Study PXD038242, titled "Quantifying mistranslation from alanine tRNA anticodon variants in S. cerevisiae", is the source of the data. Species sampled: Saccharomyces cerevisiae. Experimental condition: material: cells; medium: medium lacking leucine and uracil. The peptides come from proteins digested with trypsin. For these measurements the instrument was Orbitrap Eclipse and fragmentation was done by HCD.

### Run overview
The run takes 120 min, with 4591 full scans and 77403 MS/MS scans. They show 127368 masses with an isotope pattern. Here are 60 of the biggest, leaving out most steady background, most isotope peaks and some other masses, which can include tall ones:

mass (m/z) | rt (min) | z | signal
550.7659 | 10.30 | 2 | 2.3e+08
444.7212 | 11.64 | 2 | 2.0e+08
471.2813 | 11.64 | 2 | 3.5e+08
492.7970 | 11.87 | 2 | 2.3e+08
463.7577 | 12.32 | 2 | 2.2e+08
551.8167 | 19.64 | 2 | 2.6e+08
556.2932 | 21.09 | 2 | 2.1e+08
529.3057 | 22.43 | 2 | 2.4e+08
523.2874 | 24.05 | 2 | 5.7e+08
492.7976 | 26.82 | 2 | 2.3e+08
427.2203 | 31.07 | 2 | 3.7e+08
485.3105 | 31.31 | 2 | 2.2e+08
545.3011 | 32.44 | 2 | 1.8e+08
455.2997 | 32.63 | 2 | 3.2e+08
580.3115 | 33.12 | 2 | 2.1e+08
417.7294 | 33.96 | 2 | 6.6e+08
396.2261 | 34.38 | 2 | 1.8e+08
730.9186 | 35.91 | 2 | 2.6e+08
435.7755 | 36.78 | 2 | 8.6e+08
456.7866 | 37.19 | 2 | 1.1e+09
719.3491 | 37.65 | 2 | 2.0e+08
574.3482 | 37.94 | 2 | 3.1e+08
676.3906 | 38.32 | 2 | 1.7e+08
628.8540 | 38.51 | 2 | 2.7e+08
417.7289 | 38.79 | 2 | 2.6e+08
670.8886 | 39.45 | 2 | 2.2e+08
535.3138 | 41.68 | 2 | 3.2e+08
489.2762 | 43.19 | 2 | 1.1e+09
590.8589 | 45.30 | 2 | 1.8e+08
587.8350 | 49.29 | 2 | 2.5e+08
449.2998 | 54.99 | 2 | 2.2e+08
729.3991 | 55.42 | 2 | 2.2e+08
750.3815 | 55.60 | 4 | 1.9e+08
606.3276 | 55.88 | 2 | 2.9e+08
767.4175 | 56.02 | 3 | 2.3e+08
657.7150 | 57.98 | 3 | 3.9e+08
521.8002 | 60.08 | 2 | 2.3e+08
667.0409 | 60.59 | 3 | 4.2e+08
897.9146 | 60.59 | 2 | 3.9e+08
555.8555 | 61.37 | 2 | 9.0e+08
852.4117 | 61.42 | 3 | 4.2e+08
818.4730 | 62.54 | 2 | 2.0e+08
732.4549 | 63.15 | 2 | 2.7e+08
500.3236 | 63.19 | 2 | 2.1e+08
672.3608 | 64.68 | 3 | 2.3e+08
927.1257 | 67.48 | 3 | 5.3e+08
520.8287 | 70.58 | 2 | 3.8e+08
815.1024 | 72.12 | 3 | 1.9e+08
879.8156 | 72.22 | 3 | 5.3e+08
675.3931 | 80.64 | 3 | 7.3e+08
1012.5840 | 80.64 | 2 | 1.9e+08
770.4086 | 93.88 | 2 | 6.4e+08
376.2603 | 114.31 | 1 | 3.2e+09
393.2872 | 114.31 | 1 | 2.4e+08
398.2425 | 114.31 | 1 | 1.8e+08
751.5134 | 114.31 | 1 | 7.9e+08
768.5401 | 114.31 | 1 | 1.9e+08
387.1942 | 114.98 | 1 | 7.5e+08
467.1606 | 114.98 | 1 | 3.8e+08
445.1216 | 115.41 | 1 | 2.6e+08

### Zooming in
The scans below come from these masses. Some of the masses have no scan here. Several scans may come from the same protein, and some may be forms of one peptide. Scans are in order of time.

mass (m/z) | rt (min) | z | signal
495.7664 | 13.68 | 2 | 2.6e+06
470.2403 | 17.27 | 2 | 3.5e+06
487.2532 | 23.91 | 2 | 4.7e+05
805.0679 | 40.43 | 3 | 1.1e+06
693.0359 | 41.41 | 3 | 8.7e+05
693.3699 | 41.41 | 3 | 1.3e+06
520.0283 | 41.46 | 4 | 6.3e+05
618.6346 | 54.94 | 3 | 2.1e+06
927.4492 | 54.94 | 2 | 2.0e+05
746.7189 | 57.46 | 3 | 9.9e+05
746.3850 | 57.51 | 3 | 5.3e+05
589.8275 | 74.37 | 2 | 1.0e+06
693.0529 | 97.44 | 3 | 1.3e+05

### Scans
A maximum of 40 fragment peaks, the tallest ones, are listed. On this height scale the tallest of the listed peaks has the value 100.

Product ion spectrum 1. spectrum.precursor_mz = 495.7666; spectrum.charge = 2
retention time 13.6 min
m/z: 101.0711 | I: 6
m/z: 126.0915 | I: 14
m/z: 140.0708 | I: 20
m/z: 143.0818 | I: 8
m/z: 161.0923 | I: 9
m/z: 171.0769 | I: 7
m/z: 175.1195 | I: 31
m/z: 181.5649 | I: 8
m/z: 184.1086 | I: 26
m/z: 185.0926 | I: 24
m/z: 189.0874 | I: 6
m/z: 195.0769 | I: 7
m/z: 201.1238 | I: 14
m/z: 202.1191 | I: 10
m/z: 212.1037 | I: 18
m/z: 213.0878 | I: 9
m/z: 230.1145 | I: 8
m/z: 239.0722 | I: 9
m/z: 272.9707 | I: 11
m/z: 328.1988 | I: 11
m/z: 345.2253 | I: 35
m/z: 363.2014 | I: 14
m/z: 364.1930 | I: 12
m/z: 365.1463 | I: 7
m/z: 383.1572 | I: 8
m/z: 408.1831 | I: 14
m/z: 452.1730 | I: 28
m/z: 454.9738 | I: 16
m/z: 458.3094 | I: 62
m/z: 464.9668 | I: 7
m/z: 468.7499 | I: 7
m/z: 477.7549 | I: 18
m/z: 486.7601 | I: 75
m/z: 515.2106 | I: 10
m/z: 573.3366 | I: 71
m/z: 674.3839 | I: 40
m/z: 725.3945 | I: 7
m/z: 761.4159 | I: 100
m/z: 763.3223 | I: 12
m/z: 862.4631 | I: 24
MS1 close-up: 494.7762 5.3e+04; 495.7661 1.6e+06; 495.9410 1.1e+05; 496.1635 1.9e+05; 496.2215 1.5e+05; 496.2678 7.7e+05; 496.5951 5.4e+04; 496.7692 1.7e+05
Matched peaks: 175.1195: y1; 345.2253: y2; 458.3094: y3; 573.3366: y4; 674.3839: y5; 761.4159: y6; 862.4631: y7; 230.1145: b2; 328.1988: y2-NH3; 212.1037: b2-H2O; 213.0878: b2-NH3; 515.2106: b5-H2O; 101.0711: a1; 202.1191: a2; 486.7601: precursor-H2O²⁺; 161.0923: internal-TS-CO; 171.0769: internal-TS-H2O; 189.0874: internal-TS; 126.0915: imm K(ac)-NH3
Putative IDs:
#1 QTSTDIK[+42.0106]R: 99%
Protein: Mitochondrial import inner membrane translocase subunit TIM50 (TIM50, Q02776)

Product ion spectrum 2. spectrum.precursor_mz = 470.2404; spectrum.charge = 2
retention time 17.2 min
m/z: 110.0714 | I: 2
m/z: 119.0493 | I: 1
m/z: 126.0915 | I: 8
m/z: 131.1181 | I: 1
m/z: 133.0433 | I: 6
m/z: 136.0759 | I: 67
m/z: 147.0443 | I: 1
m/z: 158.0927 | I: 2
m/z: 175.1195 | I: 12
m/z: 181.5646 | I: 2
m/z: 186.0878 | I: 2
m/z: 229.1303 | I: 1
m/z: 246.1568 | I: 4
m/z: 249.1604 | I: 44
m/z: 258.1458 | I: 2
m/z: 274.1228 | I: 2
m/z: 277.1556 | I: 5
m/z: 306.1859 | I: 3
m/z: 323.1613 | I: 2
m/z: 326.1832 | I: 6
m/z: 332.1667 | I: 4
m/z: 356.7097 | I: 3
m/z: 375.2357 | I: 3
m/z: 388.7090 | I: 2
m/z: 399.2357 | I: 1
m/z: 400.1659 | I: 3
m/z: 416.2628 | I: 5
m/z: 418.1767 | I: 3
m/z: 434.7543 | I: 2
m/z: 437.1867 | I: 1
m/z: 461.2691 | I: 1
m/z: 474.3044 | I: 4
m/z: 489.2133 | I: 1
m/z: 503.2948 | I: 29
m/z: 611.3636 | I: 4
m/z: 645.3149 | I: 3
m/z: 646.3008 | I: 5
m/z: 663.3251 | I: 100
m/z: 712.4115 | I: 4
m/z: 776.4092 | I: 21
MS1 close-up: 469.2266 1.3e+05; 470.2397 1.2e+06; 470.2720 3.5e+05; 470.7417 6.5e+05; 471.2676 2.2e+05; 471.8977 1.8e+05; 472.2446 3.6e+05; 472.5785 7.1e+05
Matched peaks: 175.1195: y1; 246.1568: y2; 416.2628: y3; 503.2948: y4; 663.3251: y5; 332.1667: y5²⁺; 776.4092: y6; 388.7090: y6²⁺; 277.1556: b2; 437.1867: b3; 158.0927: y1-NH3; 229.1303: y2-NH3; 399.2357: y3-NH3; 645.3149: y5-H2O; 646.3008: y5-NH3; 323.1613: y5-H2O²⁺; 249.1604: a2; 258.1458: internal-SK[+42.0106]; 274.1228: internal-LC[+57.0215]; 400.1659: internal-C[+57.0215]SK[+42.0106]-H2O; 418.1767: internal-C[+57.0215]SK[+42.0106]; 489.2133: internal-C[+57.0215]SK[+42.0106]A; 126.0915: imm K(ac)-NH3; 133.0433: imm C(cam); 136.0759: imm Y
Putative IDs:
#1 YLC[+57.0215]SK[+42.0106]AR: 99%
Protein: Serine/threonine-protein phosphatase PP1-2 (GLC7, P32598)

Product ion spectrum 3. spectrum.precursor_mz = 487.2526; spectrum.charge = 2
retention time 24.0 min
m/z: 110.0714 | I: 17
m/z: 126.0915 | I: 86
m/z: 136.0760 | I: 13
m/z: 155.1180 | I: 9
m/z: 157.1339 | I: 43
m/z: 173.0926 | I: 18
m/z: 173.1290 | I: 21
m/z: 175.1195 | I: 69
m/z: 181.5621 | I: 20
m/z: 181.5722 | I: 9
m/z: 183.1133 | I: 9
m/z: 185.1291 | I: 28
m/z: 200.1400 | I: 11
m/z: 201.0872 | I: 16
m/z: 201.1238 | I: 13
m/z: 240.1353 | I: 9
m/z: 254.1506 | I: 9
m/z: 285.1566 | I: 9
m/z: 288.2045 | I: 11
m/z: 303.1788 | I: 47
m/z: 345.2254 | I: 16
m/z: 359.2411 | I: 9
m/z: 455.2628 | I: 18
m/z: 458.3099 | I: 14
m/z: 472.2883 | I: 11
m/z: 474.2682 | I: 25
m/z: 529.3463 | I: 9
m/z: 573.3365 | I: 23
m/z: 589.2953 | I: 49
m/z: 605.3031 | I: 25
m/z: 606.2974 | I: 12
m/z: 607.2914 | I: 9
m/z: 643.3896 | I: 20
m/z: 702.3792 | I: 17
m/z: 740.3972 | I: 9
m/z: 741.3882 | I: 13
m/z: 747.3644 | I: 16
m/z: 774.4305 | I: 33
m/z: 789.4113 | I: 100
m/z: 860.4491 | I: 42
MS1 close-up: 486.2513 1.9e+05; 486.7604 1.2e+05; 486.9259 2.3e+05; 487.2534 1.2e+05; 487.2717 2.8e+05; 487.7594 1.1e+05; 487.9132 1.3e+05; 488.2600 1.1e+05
Relative to scan 1, this peptide measures about 17.03 Da lighter. The peaks in common include that scan's y1, y2, y3 and y4.
Matched peaks: 175.1195: y1; 345.2254: y2; 458.3099: y3; 573.3365: y4; 126.0915: imm K(ac)-NH3
Putative IDs:
#1 [-17.0265]-QTSTDIK[+42.0106]R: 80%
#2 ESPSTSPIR: 10%
More than one sequence is compatible with the scan.
Protein: Mitochondrial import inner membrane translocase subunit TIM50 (TIM50, Q02776), if the peptide is right

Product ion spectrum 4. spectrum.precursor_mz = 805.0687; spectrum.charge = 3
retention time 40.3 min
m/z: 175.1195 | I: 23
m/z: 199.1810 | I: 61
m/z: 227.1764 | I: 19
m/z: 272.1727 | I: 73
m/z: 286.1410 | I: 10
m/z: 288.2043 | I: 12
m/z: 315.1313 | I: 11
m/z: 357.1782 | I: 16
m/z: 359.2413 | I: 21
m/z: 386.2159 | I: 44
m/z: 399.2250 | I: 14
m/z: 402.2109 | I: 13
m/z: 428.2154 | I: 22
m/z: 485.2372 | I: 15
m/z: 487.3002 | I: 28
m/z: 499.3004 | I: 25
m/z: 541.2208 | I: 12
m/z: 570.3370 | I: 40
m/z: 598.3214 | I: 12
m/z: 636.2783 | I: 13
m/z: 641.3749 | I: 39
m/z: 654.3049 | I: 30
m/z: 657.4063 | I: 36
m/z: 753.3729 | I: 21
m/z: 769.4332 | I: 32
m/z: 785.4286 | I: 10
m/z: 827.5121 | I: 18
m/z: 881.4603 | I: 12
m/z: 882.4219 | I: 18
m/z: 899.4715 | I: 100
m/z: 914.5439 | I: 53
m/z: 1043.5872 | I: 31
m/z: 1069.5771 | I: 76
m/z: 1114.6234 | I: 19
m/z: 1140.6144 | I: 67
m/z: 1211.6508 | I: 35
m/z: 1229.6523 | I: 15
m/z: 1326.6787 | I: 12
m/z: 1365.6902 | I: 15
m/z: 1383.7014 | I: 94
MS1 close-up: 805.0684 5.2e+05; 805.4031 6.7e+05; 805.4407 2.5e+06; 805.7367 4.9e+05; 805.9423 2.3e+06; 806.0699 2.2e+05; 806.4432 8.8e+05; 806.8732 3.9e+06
Matched peaks: 175.1195: y1; 288.2043: y2; 359.2413: y3; 487.3002: y4; 657.4063: y5; 827.5121: y6; 914.5439: y7; 1043.5872: y8; 1114.6234: y9; 1229.6523: y10; 541.2208: b6; 654.3049: b7; 753.3729: b8; 882.4219: b9; 1211.6508: y10-H2O; 286.1410: internal-VEG; 399.2250: internal-IVEG
Putative IDs:
#1 MGHSGAIVEGSGTDAESK[+42.0106]K[+42.0106]QALR: 90%
Protein: Succinate--CoA ligase [ADP-forming] subunit alpha, mitochondrial (LSC1, P53598)

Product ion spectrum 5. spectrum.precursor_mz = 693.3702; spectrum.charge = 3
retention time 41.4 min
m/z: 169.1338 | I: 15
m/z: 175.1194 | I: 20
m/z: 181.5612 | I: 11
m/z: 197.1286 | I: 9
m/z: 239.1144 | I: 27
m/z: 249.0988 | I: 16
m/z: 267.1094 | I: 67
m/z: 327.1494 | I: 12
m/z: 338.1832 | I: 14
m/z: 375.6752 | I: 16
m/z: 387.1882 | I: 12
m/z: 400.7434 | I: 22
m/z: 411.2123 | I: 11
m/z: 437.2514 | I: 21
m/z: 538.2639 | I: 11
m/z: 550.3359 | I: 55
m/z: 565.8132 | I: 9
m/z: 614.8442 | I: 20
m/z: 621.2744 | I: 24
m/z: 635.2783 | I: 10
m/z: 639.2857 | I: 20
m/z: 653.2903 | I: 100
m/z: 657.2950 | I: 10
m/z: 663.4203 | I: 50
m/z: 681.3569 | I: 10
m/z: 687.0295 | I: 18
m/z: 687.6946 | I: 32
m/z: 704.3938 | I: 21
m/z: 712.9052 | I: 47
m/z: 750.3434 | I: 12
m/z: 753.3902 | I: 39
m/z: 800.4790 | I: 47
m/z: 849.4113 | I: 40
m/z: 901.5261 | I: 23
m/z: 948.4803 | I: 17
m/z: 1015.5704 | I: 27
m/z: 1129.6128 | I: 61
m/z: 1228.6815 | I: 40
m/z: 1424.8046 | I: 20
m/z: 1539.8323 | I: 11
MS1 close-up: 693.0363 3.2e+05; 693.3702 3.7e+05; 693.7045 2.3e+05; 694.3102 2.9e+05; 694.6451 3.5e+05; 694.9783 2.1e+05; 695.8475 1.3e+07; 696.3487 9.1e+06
Matched peaks: 175.1194: y1; 338.1832: y2; 437.2514: y3; 550.3359: y4; 663.4203: y5; 800.4790: y6; 400.7434: y6²⁺; 901.5261: y7; 1015.5704: y8; 1129.6128: y9; 1228.6815: y10; 614.8442: y10²⁺; 1424.8046: y12; 712.9052: y12²⁺; 1539.8323: y13; 267.1094: b2; 538.2639: b4; 653.2903: b5; 327.1494: b5²⁺; 750.3434: b6; 375.6752: b6²⁺; 849.4113: b7; 948.4803: b8; 704.3938: y12-NH3²⁺; 249.0988: b2-H2O; 635.2783: b5-H2O; 239.1144: a2; 687.0295: precursor-H2O³⁺; 169.1338: internal-PV-CO; 197.1286: internal-PV; 387.1882: internal-TK[+42.0106]D
Putative IDs:
#1 HETK[+42.0106]DPVVNNTHIIVYR as its M+1 isotope: 99%
Protein: Inorganic phosphate transporter PHO86 (PHO86, P46956)

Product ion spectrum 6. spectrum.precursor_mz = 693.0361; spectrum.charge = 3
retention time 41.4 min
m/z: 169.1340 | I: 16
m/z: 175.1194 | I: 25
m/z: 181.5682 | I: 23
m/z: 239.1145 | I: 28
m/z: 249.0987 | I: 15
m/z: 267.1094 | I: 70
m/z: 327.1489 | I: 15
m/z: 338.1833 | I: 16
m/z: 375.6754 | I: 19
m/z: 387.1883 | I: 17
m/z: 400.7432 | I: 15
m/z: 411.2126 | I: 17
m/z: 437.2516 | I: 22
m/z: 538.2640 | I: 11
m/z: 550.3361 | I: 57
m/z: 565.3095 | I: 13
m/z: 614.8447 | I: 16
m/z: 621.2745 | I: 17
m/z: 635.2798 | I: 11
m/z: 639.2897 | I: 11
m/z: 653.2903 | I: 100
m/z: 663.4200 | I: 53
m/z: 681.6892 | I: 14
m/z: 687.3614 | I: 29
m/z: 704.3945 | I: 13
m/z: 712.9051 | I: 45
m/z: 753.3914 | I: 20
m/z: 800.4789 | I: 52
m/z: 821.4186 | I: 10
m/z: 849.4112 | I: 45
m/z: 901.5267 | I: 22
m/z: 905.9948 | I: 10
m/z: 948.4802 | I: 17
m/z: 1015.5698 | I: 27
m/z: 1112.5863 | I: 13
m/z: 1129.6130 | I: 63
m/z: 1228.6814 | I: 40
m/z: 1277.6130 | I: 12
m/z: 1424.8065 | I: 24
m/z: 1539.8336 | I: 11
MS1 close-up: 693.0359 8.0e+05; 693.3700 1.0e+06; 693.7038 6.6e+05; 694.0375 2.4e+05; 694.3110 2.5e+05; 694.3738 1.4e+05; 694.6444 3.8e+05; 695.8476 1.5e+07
Matched peaks: 175.1194: y1; 338.1833: y2; 437.2516: y3; 550.3361: y4; 663.4200: y5; 800.4789: y6; 400.7432: y6²⁺; 901.5267: y7; 1015.5698: y8; 1129.6130: y9; 565.3095: y9²⁺; 1228.6814: y10; 614.8447: y10²⁺; 1424.8065: y12; 712.9051: y12²⁺; 1539.8336: y13; 905.9948: y15²⁺; 267.1094: b2; 538.2640: b4; 653.2903: b5; 327.1489: b5²⁺; 375.6754: b6²⁺; 849.4112: b7; 948.4802: b8; 1277.6130: b11; 1112.5863: y9-NH3; 704.3945: y12-NH3²⁺; 249.0987: b2-H2O; 635.2798: b5-H2O; 239.1145: a2; 821.4186: a7; 687.3614: precursor-NH3³⁺; 387.1883: internal-TK[+42.0106]D
Putative IDs:
#1 HETK[+42.0106]DPVVNNTHIIVYR: 99%
Protein: Inorganic phosphate transporter PHO86 (PHO86, P46956)

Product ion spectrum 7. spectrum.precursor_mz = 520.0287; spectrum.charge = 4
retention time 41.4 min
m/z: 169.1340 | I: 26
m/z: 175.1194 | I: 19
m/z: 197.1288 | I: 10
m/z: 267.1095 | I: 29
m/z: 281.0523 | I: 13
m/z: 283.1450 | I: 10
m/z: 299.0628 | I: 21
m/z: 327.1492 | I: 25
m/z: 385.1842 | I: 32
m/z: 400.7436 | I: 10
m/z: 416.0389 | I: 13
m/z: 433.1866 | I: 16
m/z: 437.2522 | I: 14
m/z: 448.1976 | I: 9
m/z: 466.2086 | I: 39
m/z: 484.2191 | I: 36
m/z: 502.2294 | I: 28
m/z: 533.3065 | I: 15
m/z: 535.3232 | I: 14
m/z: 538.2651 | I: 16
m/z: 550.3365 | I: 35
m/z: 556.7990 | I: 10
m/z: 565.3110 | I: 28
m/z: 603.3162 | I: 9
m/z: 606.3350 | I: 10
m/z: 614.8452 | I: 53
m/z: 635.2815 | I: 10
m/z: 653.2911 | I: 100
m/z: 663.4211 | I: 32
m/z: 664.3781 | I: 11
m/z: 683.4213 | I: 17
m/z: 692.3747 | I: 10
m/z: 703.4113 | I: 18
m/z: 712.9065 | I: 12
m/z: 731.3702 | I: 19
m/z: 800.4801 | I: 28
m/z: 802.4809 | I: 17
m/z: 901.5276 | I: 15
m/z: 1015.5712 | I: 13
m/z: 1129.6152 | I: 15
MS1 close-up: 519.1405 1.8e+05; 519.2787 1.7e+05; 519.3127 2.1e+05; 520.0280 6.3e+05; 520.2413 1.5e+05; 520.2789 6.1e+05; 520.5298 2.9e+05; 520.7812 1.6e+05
The same neutral mass as scan 6, at another charge and at about the same time. Shared peaks include scan 6's y6, y6²⁺, y7, y8, y9, y9²⁺, y10²⁺ and y12²⁺.
Matched peaks: 175.1194: y1; 437.2522: y3; 550.3365: y4; 663.4211: y5; 800.4801: y6; 400.7436: y6²⁺; 901.5276: y7; 1015.5712: y8; 1129.6152: y9; 565.3110: y9²⁺; 614.8452: y10²⁺; 664.3781: y11²⁺; 712.9065: y12²⁺; 267.1095: b2; 538.2651: b4; 653.2911: b5; 327.1492: b5²⁺; 533.3065: y4-NH3; 556.7990: y9-NH3²⁺; 606.3350: y10-NH3²⁺; 635.2815: b5-H2O; 169.1340: internal-PV-CO; 197.1288: internal-PV
Putative IDs:
#1 HETK[+42.0106]DPVVNNTHIIVYR: 99%
Protein: Inorganic phosphate transporter PHO86 (PHO86, P46956)

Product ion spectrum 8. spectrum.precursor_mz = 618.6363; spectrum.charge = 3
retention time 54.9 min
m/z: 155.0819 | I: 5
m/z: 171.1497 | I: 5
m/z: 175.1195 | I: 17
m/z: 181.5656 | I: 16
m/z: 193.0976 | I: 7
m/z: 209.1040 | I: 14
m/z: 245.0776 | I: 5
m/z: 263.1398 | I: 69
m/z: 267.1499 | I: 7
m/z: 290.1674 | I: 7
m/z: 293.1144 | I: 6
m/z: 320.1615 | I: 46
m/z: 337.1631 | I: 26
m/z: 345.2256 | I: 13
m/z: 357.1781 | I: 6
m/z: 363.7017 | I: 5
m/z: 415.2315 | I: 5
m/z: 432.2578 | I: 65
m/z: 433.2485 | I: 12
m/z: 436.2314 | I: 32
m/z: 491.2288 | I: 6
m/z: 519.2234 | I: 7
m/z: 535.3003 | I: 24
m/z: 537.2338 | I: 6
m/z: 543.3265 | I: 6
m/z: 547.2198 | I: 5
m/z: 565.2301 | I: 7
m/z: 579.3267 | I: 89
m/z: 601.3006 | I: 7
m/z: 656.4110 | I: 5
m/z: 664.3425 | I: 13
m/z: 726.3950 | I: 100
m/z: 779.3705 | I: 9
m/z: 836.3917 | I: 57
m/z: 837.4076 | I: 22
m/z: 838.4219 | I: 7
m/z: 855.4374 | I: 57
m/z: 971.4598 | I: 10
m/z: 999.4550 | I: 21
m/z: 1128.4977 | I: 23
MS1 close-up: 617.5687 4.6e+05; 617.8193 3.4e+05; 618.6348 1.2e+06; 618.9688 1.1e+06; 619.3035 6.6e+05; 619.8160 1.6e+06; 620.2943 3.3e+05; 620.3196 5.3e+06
Matched peaks: 175.1195: y1; 345.2256: y2; 432.2578: y3; 579.3267: y4; 290.1674: y4²⁺; 726.3950: y5; 363.7017: y5²⁺; 855.4374: y6; 209.1040: b2; 337.1631: b3; 436.2314: b4; 535.3003: b5; 664.3425: b6; 779.3705: b7; 836.3917: b8; 999.4550: b9; 1128.4977: b10; 415.2315: y3-NH3; 491.2288: b9-H2O²⁺; 971.4598: a9; 245.0776: internal-ED; 293.1144: internal-YE
Putative IDs:
#1 AHQVVEDGYEFFSK[+42.0106]R: 99%
Protein: Serine/threonine-protein phosphatase PP1-2 (GLC7, P32598)

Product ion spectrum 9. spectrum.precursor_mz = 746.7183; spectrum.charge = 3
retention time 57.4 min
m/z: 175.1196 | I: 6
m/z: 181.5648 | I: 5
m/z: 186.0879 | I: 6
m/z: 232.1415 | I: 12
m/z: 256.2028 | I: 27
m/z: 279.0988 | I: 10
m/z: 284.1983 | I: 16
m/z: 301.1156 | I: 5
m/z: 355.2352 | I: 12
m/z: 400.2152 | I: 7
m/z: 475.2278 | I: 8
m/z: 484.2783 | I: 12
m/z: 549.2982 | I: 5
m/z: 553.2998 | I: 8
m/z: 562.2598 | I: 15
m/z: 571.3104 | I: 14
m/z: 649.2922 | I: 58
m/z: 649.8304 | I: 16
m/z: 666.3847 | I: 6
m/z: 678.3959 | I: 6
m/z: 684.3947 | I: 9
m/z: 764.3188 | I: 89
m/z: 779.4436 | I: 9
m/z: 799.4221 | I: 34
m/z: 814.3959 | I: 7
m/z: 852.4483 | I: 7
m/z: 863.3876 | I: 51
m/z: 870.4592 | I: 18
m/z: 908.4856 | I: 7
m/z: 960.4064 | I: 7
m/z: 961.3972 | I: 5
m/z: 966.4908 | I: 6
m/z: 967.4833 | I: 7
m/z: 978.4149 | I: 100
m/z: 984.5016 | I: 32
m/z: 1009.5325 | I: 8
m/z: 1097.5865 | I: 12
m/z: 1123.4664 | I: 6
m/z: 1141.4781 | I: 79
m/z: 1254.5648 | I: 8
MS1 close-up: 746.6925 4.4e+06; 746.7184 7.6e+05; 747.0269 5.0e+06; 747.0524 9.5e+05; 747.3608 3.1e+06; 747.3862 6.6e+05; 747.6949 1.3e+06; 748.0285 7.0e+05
Matched peaks: 175.1196: y1; 649.8304: y12²⁺
Putative IDs:
#1 GGNEAIK[+42.0106]INPPTGADFHITSR as its M+1 isotope: 30%
Protein: Protein MRH1 (MRH1, Q12117) (or a close relative), if the peptide is right

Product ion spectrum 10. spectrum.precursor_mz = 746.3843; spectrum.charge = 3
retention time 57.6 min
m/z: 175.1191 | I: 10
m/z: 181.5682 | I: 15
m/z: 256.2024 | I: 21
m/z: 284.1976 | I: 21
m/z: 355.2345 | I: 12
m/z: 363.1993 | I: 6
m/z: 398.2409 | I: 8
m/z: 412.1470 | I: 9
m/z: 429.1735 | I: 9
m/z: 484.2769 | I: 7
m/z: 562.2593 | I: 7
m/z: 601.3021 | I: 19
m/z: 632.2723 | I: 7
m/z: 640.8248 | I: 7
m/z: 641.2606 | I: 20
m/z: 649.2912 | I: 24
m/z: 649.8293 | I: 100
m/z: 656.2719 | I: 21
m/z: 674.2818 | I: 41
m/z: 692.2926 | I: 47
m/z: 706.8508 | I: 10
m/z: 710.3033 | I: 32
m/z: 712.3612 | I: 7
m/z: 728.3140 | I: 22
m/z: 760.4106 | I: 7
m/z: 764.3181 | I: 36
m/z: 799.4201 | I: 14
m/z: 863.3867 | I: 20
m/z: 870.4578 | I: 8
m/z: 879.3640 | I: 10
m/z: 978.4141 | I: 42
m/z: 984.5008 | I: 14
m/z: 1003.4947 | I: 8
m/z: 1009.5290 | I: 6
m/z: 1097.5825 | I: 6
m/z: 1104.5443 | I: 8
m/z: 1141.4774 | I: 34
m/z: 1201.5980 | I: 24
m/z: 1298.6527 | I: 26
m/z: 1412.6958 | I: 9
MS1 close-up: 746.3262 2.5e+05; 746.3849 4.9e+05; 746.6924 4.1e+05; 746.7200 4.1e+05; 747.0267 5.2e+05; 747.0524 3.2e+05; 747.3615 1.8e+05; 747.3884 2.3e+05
Matched peaks: 175.1191: y1; 363.1993: y3; 760.4106: y6; 1003.4947: y9; 1104.5443: y10; 1201.5980: y11; 601.3021: y11²⁺; 1298.6527: y12; 649.8293: y12²⁺; 1412.6958: y13; 706.8508: y13²⁺; 429.1735: b5; 712.3612: b7; 640.8248: y12-H2O²⁺; 412.1470: b5-NH3; 355.2345: internal-AIK[+42.0106]; 398.2409: internal-K[+42.0106]IN; 484.2769: internal-EAIK[+42.0106]
Putative IDs:
#1 GGNEAIK[+42.0106]INPPTGADFHITSR: 99%
Protein: Protein MRH1 (MRH1, Q12117) (or a close relative)

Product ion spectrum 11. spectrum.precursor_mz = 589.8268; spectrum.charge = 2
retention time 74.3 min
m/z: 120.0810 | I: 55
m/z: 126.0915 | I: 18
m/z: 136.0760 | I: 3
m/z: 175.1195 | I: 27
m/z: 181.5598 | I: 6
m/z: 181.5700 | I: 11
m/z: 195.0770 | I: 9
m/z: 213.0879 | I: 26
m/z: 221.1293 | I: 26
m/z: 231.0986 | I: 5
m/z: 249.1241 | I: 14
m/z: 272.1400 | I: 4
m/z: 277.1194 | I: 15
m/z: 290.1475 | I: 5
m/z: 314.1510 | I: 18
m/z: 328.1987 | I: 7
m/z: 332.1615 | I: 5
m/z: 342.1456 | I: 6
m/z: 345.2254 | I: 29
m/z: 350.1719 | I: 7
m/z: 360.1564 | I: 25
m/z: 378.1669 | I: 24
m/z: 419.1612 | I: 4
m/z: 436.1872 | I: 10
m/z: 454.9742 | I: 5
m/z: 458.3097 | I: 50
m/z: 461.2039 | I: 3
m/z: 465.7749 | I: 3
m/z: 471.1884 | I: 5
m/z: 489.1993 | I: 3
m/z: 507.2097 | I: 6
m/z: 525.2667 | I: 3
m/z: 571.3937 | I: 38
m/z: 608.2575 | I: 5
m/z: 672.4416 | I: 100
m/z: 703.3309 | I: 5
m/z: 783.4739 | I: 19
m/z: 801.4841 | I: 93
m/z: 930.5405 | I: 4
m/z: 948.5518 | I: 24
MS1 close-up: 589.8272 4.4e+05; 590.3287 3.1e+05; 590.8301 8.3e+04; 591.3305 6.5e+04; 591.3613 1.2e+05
Matched peaks: 175.1195: y1; 345.2254: y2; 458.3097: y3; 571.3937: y4; 672.4416: y5; 801.4841: y6; 948.5518: y7; 231.0986: b2; 378.1669: b3; 507.2097: b4; 608.2575: b5; 328.1987: y2-NH3; 783.4739: y6-H2O; 930.5405: y7-H2O; 465.7749: y7-H2O²⁺; 213.0879: b2-H2O; 360.1564: b3-H2O; 489.1993: b4-H2O; 703.3309: b6-H2O; 350.1719: a3; 221.1293: internal-TF-CO; 249.1241: internal-TF; 277.1194: internal-FE; 120.0810: imm F; 126.0915: imm K(ac)-NH3
Putative IDs:
#1 [+42.0106]-STFETLIK[+42.0106]R: 99%
Protein: Protein MRH1 (MRH1, Q12117)

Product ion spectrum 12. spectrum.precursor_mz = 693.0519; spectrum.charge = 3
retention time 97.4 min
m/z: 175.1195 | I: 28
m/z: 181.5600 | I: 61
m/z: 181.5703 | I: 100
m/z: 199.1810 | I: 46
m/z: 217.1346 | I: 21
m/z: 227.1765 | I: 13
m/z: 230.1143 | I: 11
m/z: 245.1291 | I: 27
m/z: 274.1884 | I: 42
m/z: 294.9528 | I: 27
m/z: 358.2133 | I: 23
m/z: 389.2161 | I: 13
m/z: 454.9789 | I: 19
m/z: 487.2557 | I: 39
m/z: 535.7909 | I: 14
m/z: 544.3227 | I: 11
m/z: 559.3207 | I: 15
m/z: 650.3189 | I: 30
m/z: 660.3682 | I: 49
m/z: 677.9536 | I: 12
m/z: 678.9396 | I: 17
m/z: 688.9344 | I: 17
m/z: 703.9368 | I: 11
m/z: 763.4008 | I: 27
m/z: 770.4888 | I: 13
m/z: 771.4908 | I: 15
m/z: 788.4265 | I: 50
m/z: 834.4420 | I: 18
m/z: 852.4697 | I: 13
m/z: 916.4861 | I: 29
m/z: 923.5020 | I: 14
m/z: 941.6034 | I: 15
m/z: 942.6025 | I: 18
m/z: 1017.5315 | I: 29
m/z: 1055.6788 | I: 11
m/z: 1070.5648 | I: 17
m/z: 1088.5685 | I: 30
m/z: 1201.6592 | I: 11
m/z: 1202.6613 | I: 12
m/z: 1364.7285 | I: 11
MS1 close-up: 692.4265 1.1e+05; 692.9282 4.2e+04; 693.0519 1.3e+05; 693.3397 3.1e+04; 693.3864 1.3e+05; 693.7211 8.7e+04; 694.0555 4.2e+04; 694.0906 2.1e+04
Matched peaks: 175.1195: y1; 274.1884: y2; 389.2161: y3; 559.3207: y4; 660.3682: y5; 788.4265: y6; 916.4861: y7; 1017.5315: y8; 1088.5685: y9; 1201.6592: y10; 1364.7285: y11; 227.1765: b2; 1070.5648: y9-H2O; 535.7909: y9-H2O²⁺; 199.1810: a2; 217.1346: internal-PF-CO; 230.1143: internal-TQ; 245.1291: internal-PF; 358.2133: internal-IPF; 487.2557: internal-PFLE; 650.3189: internal-PFLEY; 763.4008: internal-PFLEYL; 1202.6613: y10 13C
Putative IDs:
#1 LIPFLEYLATQQTK[+42.0106]DVR: 99%
Protein: Mitochondrial import inner membrane translocase subunit TIM50 (TIM50, Q02776)

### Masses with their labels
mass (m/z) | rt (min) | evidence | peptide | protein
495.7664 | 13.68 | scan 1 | QTSTDIK[+42.0106]R | TIM50
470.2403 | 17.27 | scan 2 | YLC[+57.0215]SK[+42.0106]AR | GLC7
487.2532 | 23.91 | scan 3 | [-17.0265]-QTSTDIK[+42.0106]R (uncertain) | TIM50, if the peptide is right
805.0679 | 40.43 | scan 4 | MGHSGAIVEGSGTDAESK[+42.0106]K[+42.0106]QALR | LSC1
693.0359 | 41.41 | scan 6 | HETK[+42.0106]DPVVNNTHIIVYR | PHO86
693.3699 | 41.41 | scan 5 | HETK[+42.0106]DPVVNNTHIIVYR as its M+1 isotope | PHO86
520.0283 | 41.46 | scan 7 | HETK[+42.0106]DPVVNNTHIIVYR | PHO86
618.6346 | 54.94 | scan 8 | AHQVVEDGYEFFSK[+42.0106]R | GLC7
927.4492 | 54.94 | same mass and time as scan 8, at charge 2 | AHQVVEDGYEFFSK[+42.0106]R | GLC7
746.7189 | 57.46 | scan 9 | GGNEAIK[+42.0106]INPPTGADFHITSR as its M+1 isotope (only a guess) | MRH1 (or a close relative), if the peptide is right
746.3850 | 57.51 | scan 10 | GGNEAIK[+42.0106]INPPTGADFHITSR | MRH1 (or a close relative)
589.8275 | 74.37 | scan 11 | [+42.0106]-STFETLIK[+42.0106]R | MRH1
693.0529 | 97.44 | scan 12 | LIPFLEYLATQQTK[+42.0106]DVR | TIM50

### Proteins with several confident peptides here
- Scans 1 and 12: 2 peptides of Mitochondrial import inner membrane translocase subunit TIM50 (TIM50, Q02776). These scans cover residues 102-109 and 323-339 of its 476 residues. Scan 3 may belong here too.
- Scans 2 and 8: 2 peptides of Serine/threonine-protein phosphatase PP1-2 (GLC7, P32598). These scans cover residues 36-42 and 246-260 of its 312 residues.
- Scans 10 and 11: 2 peptides of Protein MRH1 (MRH1, Q12117). These scans cover residues 2-31 of its 320 residues. 1 of the peptides could also come from a close relative. Scan 9 may belong here too.